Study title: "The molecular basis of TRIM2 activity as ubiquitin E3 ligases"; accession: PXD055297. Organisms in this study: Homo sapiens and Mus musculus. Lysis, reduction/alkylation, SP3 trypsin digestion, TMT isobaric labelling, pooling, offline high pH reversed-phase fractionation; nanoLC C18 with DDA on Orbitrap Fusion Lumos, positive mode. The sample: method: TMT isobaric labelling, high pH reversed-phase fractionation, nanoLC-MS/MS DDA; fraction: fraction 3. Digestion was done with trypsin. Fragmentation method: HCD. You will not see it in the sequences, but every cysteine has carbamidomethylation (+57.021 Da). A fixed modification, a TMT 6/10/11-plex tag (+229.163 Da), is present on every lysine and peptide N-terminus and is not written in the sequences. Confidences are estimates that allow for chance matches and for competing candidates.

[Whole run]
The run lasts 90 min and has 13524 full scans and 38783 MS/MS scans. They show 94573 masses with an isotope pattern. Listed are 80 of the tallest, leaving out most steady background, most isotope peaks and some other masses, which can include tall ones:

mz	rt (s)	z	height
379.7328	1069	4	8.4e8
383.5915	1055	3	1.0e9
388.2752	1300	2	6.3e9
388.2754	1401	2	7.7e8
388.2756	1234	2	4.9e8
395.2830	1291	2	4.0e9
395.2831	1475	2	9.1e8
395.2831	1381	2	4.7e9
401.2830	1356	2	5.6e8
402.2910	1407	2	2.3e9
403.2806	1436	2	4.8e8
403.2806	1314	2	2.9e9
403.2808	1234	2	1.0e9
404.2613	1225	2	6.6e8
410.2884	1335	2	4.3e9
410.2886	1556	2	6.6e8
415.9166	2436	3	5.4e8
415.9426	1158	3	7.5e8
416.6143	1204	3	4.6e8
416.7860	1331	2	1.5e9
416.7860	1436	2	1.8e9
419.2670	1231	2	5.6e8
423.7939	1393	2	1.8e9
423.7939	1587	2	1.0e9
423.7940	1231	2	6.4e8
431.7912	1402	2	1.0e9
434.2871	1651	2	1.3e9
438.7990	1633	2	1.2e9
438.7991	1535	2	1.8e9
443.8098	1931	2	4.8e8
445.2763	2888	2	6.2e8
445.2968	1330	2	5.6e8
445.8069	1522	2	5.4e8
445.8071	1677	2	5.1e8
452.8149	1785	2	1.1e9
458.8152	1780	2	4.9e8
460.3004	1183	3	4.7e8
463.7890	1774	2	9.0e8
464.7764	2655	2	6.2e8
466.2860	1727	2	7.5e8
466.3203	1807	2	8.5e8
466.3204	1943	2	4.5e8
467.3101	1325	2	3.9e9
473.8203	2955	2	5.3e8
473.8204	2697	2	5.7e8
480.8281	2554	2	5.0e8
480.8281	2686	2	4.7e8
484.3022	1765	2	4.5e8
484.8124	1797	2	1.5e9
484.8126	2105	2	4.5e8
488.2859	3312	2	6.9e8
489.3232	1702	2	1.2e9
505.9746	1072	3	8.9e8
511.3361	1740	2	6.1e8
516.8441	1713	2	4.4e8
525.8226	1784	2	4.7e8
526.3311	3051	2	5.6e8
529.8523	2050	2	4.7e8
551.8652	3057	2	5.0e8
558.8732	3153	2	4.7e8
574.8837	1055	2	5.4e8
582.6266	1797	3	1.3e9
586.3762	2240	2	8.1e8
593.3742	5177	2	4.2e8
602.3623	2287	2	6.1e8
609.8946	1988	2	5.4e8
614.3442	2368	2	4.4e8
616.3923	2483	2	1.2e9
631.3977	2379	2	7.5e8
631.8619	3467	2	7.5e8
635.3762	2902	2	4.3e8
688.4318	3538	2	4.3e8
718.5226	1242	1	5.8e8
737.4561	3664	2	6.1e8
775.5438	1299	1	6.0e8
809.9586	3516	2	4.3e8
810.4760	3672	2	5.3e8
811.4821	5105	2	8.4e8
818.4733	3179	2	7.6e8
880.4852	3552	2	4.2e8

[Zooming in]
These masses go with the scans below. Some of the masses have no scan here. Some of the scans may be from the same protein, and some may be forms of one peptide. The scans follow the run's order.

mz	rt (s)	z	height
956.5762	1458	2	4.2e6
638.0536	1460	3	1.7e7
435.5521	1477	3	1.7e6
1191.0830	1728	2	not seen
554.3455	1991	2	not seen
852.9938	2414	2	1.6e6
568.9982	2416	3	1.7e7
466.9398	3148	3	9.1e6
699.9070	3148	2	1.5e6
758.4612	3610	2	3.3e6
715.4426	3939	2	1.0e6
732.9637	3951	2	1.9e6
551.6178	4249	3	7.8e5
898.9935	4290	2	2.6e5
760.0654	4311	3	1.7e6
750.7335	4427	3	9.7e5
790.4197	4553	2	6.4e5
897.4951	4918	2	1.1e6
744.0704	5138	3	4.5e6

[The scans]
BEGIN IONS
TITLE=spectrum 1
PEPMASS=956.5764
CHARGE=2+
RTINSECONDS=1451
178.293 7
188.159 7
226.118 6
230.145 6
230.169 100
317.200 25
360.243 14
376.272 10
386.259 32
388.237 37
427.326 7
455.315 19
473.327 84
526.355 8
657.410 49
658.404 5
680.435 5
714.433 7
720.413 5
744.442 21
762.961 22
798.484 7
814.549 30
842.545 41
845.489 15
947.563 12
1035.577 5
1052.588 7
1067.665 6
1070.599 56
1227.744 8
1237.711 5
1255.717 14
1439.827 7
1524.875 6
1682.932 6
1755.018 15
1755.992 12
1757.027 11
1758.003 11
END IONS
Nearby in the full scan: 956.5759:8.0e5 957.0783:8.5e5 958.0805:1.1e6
Peak annotations: y(1) (376.27), y(2) (473.33), y(4) (657.41), y(5) (744.44), y(6) (845.49), y(8) (1070.60), y(9) 2+ (714.43), y(10) 2+ (762.96), b(1) (317.20), b(2) (388.24), b(4) (842.55), b(6) (1067.67), b(10) (1439.83), b(10) 2+ (720.41), y(2)-H2O (455.32), y(8)-H2O (1052.59), a(2) (360.24), a(4) (814.55), parent-H2O 2+ (947.56), int(PQ) (226.12), int(APK) (526.36), intact tag (230.17)
Sequences that fit:
- SAPKPQTSPSPK | very high
From: Adenylyl cyclase-associated protein 1 (Cap1, P40124)

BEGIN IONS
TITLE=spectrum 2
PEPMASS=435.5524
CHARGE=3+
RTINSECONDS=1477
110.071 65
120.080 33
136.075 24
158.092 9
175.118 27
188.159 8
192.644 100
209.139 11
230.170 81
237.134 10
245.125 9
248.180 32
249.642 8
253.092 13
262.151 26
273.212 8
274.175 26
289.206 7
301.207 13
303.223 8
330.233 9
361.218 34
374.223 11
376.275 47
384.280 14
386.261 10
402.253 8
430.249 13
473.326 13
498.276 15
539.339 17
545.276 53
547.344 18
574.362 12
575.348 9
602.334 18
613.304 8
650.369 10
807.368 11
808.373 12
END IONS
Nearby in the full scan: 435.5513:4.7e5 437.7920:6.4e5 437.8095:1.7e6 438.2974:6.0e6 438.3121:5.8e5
Peak annotations: y(1) (175.12), y(2) (262.15), y(3) (361.22), y(4) (498.28), y(4) 2+ (249.64), y(5) (613.30), b(1) (301.21), b(2) (430.25), b(3) (545.28), b(5) (807.37), y(1)-NH3 (158.09), y(2)-NH3 (245.13), a(1) (273.21), a(2) (402.25), immonium H (110.07), immonium F (120.08), intact tag (230.17)
Sequences that fit:
- AEDFDHVSR | very high
From: OTU domain-containing protein 4 (Otud4, B2RRE7)

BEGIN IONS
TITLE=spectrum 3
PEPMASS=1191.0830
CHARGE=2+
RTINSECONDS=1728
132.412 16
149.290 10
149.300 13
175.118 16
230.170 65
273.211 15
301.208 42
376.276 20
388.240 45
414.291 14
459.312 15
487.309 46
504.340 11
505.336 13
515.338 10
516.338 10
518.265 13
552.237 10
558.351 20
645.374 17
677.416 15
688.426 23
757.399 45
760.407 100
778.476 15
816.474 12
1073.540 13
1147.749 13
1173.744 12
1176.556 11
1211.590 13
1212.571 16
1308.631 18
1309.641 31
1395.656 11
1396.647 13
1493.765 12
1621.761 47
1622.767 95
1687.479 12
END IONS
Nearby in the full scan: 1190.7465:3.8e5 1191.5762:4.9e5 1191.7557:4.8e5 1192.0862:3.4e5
Peak annotations: y(1) (175.12), y(5) (518.27), y(8) (757.40), y(13) (1211.59), y(14) (1308.63), y(15) (1395.66), y(17) (1621.76), b(1) (301.21), b(2) (388.24), b(3) (487.31), b(4) (558.35), b(5) (645.37), b(6) (760.41), b(9) (1073.54), a(1) (273.21), a(3) (459.31), intact tag (230.17)
Sequences that fit:
- ASVASDPESPPGGNEPAAASGQR | very high
From: mRNA cap guanine-N(7) methyltransferase (Rnmt, Q9D0L8)

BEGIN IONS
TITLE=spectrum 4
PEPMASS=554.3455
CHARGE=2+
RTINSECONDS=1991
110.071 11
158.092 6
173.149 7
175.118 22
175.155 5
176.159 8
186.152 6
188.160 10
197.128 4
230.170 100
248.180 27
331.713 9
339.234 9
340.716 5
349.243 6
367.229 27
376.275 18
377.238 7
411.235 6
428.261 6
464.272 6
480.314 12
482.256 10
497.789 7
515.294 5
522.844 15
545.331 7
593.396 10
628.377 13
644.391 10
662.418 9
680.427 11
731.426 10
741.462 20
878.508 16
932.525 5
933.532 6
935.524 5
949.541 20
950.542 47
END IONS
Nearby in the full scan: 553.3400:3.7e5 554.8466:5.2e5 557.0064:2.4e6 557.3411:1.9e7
Peak annotations: y(1) (175.12), y(4) (428.26), y(5) (515.29), y(6) (628.38), y(7) (741.46), b(1) (367.23), b(2) (480.31), b(3) (593.40), b(4) (680.43), b(4) 2+ (340.72), y(1)-NH3 (158.09), y(4)-NH3 (411.24), b(4)-H2O (662.42), b(4)-H2O 2+ (331.71), a(1) (339.23), immonium H (110.07), intact tag (230.17)
Sequences that fit:
- HLLSPVGR | very high
From: Sphingomyelin phosphodiesterase 4 (Smpd4, Q6ZPR5)

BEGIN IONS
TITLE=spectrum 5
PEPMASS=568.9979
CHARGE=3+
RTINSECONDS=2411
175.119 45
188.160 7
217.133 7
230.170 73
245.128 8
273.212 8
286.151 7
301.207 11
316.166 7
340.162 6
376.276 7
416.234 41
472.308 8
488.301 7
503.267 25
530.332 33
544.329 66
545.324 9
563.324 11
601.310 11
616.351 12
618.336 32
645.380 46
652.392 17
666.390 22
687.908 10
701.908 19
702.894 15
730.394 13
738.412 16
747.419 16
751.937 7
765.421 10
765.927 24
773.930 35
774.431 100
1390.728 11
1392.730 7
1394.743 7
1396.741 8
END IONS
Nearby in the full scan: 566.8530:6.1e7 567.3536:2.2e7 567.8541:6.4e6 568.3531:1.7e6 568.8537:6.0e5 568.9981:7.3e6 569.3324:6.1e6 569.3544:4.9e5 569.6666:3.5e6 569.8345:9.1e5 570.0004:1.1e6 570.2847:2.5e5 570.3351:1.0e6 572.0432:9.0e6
Peak annotations: y(1) (175.12), y(5) (618.34), y(6) 2+ (488.30), y(7) 2+ (545.32), y(9) 2+ (645.38), y(10) 2+ (702.89), b(1) (301.21), b(2) (416.23), b(3) (503.27), b(4) (616.35), b(5) (730.39), b(6) 2+ (544.33), b(8) 2+ (666.39), b(9) 2+ (701.91), y(2)-NH3 (286.15), y(5)-NH3 (601.31), a(1) (273.21), parent-NH3 3+ (563.32), int(PF-CO) (217.13), int(PF) (245.13), int(PFA) (316.17), int(NK) (472.31), intact tag (230.17)
Sequences that fit:
- ADSINKPFAQR | very high
From: Sphingomyelin phosphodiesterase 4 (Smpd4, Q6ZPR5)

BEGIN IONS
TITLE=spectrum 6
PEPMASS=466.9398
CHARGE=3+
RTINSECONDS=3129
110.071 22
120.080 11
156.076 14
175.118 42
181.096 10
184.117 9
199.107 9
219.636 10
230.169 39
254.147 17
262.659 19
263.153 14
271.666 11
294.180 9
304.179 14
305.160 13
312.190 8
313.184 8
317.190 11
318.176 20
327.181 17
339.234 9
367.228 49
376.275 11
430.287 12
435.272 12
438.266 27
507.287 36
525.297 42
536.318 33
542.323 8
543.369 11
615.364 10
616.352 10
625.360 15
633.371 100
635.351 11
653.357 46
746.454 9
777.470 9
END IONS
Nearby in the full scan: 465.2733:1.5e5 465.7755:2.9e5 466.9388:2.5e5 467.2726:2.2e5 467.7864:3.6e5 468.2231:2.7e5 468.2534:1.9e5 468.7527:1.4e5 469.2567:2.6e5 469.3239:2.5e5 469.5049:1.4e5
Peak annotations: y(1) (175.12), y(3) (435.27), y(4) (536.32), y(5) (633.37), y(5) 2+ (317.19), y(6) (746.45), b(1) (367.23), b(1) 2+ (184.12), b(2) (438.27), b(2) 2+ (219.64), b(3) (525.30), b(3) 2+ (263.15), b(4) (653.36), b(4) 2+ (327.18), y(2)-H2O (304.18), y(2)-NH3 (305.16), y(5)-H2O (615.36), b(3)-H2O (507.29), b(3)-H2O 2+ (254.15), b(4)-H2O (635.35), b(4)-H2O 2+ (318.18), a(1) (339.23), a(4) (625.36), int(PT-H2O) (181.10), int(PT) (199.11), int(LPT-H2O) (294.18), int(LPT) (312.19), immonium H (110.07), immonium F (120.08), intact tag (230.17)
Sequences that fit:
- HASQLPTLFR | very high
From: Proline-, glutamic acid- and leucine-rich protein 1 (Pelp1, Q9DBD5)

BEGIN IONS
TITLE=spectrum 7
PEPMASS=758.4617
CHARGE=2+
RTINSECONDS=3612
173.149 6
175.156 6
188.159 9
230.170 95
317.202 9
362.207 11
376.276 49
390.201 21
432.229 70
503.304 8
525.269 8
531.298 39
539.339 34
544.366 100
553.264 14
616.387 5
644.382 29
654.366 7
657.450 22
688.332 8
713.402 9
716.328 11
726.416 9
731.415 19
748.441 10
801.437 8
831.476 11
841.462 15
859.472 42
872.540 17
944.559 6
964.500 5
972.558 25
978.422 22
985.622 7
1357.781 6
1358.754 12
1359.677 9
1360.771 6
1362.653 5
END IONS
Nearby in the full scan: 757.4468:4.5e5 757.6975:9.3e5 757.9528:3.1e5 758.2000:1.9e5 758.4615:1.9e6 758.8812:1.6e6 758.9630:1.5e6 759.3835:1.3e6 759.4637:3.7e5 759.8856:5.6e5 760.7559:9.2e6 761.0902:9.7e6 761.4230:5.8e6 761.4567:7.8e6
Peak annotations: y(1) (376.28), y(3) (544.37), y(4) (657.45), y(6) (872.54), y(7) (985.62), b(1) (317.20), b(2) (432.23), b(3) (531.30), b(4) (644.38), b(5) (731.42), b(6) (859.47), b(7) (972.56), b(5)-H2O (713.40), b(6)-H2O (841.46), a(3) (503.30), a(4) (616.39), a(6) (831.48), a(7) (944.56), intact tag (230.17)
Sequences that fit:
- SDVLSQLPAK | very high
From: SWI/SNF-related matrix-associated actin-dependent regulator of chromatin subfamily A-like protein 1 (Smarcal1, Q8BJL0)

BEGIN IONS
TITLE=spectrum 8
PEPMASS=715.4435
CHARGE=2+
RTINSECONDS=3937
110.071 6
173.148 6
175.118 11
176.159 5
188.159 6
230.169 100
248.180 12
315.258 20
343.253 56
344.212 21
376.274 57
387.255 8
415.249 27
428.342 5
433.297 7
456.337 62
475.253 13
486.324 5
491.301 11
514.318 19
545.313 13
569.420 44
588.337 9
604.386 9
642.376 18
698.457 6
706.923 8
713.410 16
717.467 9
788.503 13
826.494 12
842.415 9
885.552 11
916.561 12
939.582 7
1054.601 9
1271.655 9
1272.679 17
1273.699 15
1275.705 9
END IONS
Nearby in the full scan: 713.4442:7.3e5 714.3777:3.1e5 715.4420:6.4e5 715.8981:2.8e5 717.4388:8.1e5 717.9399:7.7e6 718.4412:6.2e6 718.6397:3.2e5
Peak annotations: y(1) (376.27), y(2) (491.30), y(3) (604.39), y(4) (717.47), y(5) (788.50), y(6) (916.56), b(1) (344.21), b(2) (415.25), b(3) (514.32), b(4) (642.38), b(5) (713.41), b(6) (826.49), b(7) (939.58), b(8) (1054.60), a(2) (387.26), a(3) (486.32), parent-NH3 2+ (706.92), intact tag (230.17)
Sequences that fit:
- NAVQALIDK | very high
From: DGAT1/2-independent enzyme synthesizing storage lipids (Tmem68, Q9D850)

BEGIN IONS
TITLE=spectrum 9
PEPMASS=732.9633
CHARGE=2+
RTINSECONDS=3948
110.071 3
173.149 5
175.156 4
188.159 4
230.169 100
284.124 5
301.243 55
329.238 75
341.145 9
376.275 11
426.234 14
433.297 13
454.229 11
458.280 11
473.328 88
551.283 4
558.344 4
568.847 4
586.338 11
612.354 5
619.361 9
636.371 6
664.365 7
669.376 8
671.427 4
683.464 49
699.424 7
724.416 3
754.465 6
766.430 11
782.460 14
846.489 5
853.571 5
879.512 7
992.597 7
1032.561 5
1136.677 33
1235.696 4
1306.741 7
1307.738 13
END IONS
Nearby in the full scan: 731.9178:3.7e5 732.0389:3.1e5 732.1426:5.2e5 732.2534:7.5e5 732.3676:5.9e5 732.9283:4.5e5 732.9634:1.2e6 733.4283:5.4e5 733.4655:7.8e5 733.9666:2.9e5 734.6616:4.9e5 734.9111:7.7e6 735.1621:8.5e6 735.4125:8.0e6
Peak annotations: y(1) (376.28), y(2) (473.33), y(4) (683.46), y(6) (853.57), y(9) (1136.68), y(9) 2+ (568.85), b(1) (329.24), b(4) (612.35), b(5) (669.38), b(6) (782.46), b(7) (879.51), b(8) (992.60), a(1) (301.24), a(6) (754.47), int(PGE) (284.12), int(PGEG) (341.15), int(PGEGL) (454.23), int(PGEGLP) (551.28), intact tag (230.17)
Sequences that fit:
- VPGEGLPLPK | very high
From: DnaJ homolog subfamily B member 1 (Dnajb1, Q9QYJ3)
Further peaks fit a co-eluting peptide: VEQLFGEGK, 2+, precursor 732.93. Ions: y(2) (433.30), b(2) (458.28), b(3) (586.34), y(4) (619.36), b(4) (699.42), y(5) (766.43), b(5) (846.49), b(7) (1032.56)

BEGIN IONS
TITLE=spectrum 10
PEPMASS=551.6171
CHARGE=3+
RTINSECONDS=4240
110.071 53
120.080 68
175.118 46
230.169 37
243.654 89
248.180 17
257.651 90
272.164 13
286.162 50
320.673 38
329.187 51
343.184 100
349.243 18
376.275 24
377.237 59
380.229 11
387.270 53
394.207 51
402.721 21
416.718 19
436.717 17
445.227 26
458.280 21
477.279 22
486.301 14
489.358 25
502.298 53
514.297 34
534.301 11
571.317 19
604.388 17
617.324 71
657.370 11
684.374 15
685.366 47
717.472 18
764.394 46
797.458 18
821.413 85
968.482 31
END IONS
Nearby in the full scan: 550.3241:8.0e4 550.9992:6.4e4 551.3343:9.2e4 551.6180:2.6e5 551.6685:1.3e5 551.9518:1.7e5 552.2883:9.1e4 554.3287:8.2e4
Peak annotations: y(1) (175.12), y(3) (387.27), y(4) (502.30), y(5) (617.32), y(6) (764.39), y(7) (821.41), y(8) (968.48), b(1) (377.24), b(2) (514.30), b(2) 2+ (257.65), b(3) (571.32), b(3) 2+ (286.16), b(4) (685.37), b(4) 2+ (343.18), b(5) 2+ (416.72), b(6) 2+ (445.23), b(6)-NH3 2+ (436.72), a(1) (349.24), a(2) (486.30), a(4) (657.37), immonium H (110.07), immonium F (120.08), intact tag (230.17)
Sequences that fit:
- FHGNFGFDDLVR | very high
From: HCLS1-associated protein X-1 (Hax1, O35387)

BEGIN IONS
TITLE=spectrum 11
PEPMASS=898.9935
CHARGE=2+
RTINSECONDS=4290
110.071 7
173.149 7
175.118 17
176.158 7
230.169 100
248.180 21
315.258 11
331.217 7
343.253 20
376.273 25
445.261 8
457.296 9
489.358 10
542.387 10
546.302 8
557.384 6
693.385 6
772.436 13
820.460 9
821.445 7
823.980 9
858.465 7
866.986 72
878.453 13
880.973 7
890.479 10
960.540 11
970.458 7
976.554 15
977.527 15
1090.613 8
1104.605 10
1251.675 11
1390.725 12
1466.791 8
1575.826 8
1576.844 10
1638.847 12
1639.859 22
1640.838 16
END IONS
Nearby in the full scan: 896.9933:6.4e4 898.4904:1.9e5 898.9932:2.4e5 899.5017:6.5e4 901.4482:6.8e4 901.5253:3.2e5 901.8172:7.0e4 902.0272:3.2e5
Peak annotations: y(1) (175.12), y(7) (820.46), y(9) (976.55), y(10) (1104.61), y(11) (1251.68), y(13) (1466.79), b(1) (331.22), b(2) (445.26), b(3) (546.30), b(4) (693.39), b(5) (821.45), b(6) (878.45), b(7) (977.53), b(8) (1090.61), parent-NH3 2+ (890.48), intact tag (230.17)
Sequences that fit:
- TNTFQGVIFQGSIR | very high
From: Uncharacterized protein KIAA0930 homolog (Q3UE31) (or a close relative)

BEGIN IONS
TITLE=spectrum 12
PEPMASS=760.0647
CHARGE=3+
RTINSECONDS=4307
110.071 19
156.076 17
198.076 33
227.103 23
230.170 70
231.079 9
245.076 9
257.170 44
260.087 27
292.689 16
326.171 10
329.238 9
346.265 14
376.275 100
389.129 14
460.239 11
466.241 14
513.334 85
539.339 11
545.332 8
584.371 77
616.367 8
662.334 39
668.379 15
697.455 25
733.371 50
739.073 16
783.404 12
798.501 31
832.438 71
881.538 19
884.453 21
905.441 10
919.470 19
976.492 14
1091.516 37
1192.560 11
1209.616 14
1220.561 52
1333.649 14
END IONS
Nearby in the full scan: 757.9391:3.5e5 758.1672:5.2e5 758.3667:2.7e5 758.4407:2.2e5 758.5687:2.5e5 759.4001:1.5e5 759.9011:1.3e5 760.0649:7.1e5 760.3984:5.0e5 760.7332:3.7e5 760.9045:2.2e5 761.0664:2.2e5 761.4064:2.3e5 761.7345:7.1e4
Peak annotations: y(1) (376.28), y(2) (513.33), y(2) 2+ (257.17), y(3) (584.37), y(3) 2+ (292.69), y(4) (697.46), y(5) (798.50), b(1) (329.24), b(3) (662.33), b(4) (733.37), b(5) (832.44), b(6) (919.47), b(7) (976.49), b(8) (1091.52), b(9) (1220.56), b(10) (1333.65), y(6)-CH4SO (881.54), a(9) (1192.56), int(DE) (245.08), int(SGD) (260.09), int(SGDE) (389.13), immonium H (110.07), intact tag (230.17)
Sequences that fit:
- VW(diox)DAVSGDELM(ox)TLAHK | high
From: Serine-threonine kinase receptor-associated protein (Strap, Q9Z1Z2)

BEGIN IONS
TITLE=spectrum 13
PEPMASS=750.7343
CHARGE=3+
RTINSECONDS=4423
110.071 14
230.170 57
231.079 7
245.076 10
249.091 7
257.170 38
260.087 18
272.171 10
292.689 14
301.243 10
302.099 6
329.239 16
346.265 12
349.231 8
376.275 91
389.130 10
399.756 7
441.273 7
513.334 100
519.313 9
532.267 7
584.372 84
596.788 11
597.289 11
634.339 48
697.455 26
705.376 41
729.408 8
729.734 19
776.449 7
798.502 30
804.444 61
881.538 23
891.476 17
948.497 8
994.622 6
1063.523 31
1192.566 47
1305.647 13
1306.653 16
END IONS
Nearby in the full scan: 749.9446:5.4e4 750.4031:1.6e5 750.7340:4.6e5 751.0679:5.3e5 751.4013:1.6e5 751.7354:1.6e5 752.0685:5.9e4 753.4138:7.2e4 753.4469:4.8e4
Against scan 12, this peptide measures about 27.99 Da lighter. Shared peaks include that scan's b(1), y(1), y(2), y(2) 2+, y(3), y(3) 2+, y(4) and y(5). Moved by the same mass: that scan's b(3) to 634.34, b(4) to 705.38, b(5) to 804.44, b(6) to 891.48, b(7) to 948.50.
Peak annotations: y(1) (376.28), y(2) (513.33), y(2) 2+ (257.17), y(3) (584.37), y(3) 2+ (292.69), y(4) (697.46), y(4) 2+ (349.23), y(5) (798.50), y(5) 2+ (399.76), b(1) (329.24), b(2) (519.31), b(3) (634.34), b(4) (705.38), b(5) (804.44), b(6) (891.48), b(7) (948.50), b(8) (1063.52), b(9) (1192.57), b(10) (1305.65), y(6)-CH4SO (881.54), y(7)-CH4SO (994.62), a(1) (301.24), a(5) (776.45), int(M(ox)T-H2O) (231.08), int(DE) (245.08), int(M(ox)T) (249.09), int(SGD) (260.09), int(GDE) (302.10), int(SGDE) (389.13), immonium H (110.07), intact tag (230.17), b(10) iso1 (1306.65)
Sequences that fit:
- VW(kyn)DAVSGDELM(ox)TLAHK | high
From: Serine-threonine kinase receptor-associated protein (Strap, Q9Z1Z2)

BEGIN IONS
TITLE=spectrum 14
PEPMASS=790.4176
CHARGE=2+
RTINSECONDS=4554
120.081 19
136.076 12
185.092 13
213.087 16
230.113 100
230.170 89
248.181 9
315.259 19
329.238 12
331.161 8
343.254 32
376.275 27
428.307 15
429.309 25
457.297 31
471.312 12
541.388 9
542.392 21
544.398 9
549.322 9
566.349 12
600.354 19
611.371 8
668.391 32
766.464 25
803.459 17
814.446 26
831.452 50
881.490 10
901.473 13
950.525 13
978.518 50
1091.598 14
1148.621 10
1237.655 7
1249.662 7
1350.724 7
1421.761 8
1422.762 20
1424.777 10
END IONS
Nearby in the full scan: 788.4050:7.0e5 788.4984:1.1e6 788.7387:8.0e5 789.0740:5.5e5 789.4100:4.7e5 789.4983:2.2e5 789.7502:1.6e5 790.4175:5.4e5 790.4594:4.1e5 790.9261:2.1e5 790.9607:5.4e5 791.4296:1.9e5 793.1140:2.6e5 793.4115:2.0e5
Peak annotations: y(2) (230.11), y(3) (331.16), b(1) (343.25), b(2) (457.30), b(4) (611.37), b(5) (668.39), b(6) (831.45), b(7) (978.52), b(8) (1091.60), b(9) (1148.62), b(10) (1249.66), b(11) (1350.72), y(2)-NH3 (213.09), a(1) (315.26), a(6) (803.46), a(7) (950.53), immonium F (120.08), immonium Y (136.08), intact tag (230.17)
Sequences that fit:
- LNPGGYFIGTTPN | very high
From: mRNA cap guanine-N(7) methyltransferase (Rnmt, Q9D0L8)

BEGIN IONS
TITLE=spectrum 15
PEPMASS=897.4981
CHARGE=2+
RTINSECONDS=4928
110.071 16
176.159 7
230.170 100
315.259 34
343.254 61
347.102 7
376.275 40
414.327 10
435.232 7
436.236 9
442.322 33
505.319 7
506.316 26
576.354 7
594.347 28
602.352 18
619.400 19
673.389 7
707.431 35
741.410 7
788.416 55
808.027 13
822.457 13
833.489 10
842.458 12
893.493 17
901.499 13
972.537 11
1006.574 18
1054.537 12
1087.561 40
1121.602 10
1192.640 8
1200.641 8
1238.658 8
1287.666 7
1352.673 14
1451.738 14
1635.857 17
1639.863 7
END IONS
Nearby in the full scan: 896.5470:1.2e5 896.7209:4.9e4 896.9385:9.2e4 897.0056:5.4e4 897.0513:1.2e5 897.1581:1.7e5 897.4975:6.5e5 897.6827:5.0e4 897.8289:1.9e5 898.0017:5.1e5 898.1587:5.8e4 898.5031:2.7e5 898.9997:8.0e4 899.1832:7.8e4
Peak annotations: y(1) (376.28), y(3) (594.35), y(4) (707.43), y(5) (822.46), y(6) (893.49), y(7) (1006.57), y(8) (1121.60), y(9) (1192.64), y(10) (1352.67), y(11) (1451.74), b(1) (343.25), b(2) (442.32), b(3) (602.35), b(4) (673.39), b(5) (788.42), b(6) (901.50), b(7) (972.54), b(8) (1087.56), b(9) (1200.64), a(1) (315.26), a(2) (414.33), int(CAD) (347.10), intact tag (230.17)
Sequences that fit:
- LVCADIADISMK | very high
From: mRNA cap guanine-N(7) methyltransferase (Rnmt, Q9D0L8)

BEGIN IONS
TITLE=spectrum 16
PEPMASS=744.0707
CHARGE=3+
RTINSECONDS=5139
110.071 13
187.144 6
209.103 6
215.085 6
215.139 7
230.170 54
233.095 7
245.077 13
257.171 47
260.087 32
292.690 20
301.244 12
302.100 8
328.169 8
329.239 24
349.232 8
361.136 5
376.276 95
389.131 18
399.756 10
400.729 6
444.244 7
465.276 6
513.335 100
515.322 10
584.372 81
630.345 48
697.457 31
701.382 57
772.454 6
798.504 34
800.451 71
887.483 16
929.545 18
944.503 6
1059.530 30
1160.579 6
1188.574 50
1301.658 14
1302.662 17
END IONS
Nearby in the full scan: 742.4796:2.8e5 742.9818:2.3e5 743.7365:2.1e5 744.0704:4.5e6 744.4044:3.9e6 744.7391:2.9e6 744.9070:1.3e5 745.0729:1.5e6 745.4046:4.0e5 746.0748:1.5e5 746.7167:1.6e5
Compared with scan 13, the neutral mass is about 19.99 Da lighter. Recurring here: scan 13's y(2), y(2) 2+, y(3), y(3) 2+, y(4), y(4) 2+, y(5) and y(5) 2+.
Peak annotations: y(1) (376.28), y(2) (513.34), y(2) 2+ (257.17), y(3) (584.37), y(3) 2+ (292.69), y(4) (697.46), y(4) 2+ (349.23), y(5) (798.50), y(5) 2+ (399.76), y(6) (929.55), y(6) 2+ (465.28), b(1) (329.24), b(2) (515.32), b(3) (630.35), b(4) (701.38), b(5) (800.45), b(6) (887.48), b(7) (944.50), b(8) (1059.53), b(9) (1188.57), b(10) (1301.66), a(1) (301.24), a(5) (772.45), a(9) (1160.58), int(TL-CO) (187.14), int(AH) (209.10), int(MT-H2O) (215.09), int(TL) (215.14), int(MT) (233.10), int(DE) (245.08), int(SGD) (260.09), int(GDE) (302.10), int(SGDE) (389.13), immonium H (110.07), intact tag (230.17), b(10) iso1 (1302.66)
Sequences that fit:
- VWDAVSGDELMTLAHK | very high
From: Serine-threonine kinase receptor-associated protein (Strap, Q9Z1Z2)

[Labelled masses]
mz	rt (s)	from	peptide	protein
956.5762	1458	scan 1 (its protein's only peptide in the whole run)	SAPKPQTSPSPK	Cap1 (rests on one peptide)
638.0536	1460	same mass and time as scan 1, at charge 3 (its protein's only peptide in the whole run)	SAPKPQTSPSPK	Cap1 (rests on one peptide)
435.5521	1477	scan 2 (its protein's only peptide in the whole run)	AEDFDHVSR	Otud4 (rests on one peptide)
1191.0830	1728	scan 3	ASVASDPESPPGGNEPAAASGQR	Rnmt
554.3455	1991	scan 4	HLLSPVGR	Smpd4
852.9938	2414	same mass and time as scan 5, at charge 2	ADSINKPFAQR	Smpd4
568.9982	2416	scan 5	ADSINKPFAQR	Smpd4
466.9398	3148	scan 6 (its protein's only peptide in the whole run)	HASQLPTLFR	Pelp1 (rests on one peptide)
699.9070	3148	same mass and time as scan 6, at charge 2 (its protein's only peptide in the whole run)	HASQLPTLFR	Pelp1 (rests on one peptide)
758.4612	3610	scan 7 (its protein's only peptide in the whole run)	SDVLSQLPAK	Smarcal1 (rests on one peptide)
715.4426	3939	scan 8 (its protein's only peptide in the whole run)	NAVQALIDK	Tmem68 (rests on one peptide)
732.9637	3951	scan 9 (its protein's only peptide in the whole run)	VPGEGLPLPK	Dnajb1 (rests on one peptide)
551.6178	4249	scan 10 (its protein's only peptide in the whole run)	FHGNFGFDDLVR	Hax1 (rests on one peptide)
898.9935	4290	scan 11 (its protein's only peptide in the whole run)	TNTFQGVIFQGSIR	Uncharacterized protein KIAA0930 homolog (Q3UE31) (or a close relative) (rests on one peptide)
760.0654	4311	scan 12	VW(diox)DAVSGDELM(ox)TLAHK	Strap
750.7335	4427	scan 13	VW(kyn)DAVSGDELM(ox)TLAHK	Strap
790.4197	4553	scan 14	LNPGGYFIGTTPN	Rnmt
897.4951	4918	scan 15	LVCADIADISMK	Rnmt
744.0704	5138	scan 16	VWDAVSGDELMTLAHK	Strap

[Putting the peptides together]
- Scans 3, 14 and 15: 3 peptides of mRNA cap guanine-N(7) methyltransferase (Rnmt, Q9D0L8). These scans cover residues 7-29, 212-223 and 297-309 of its 465 residues.
- Scans 4 and 5: 2 peptides of Sphingomyelin phosphodiesterase 4 (Smpd4, Q6ZPR5). These scans cover residues 18-28 and 746-753 of its 823 residues.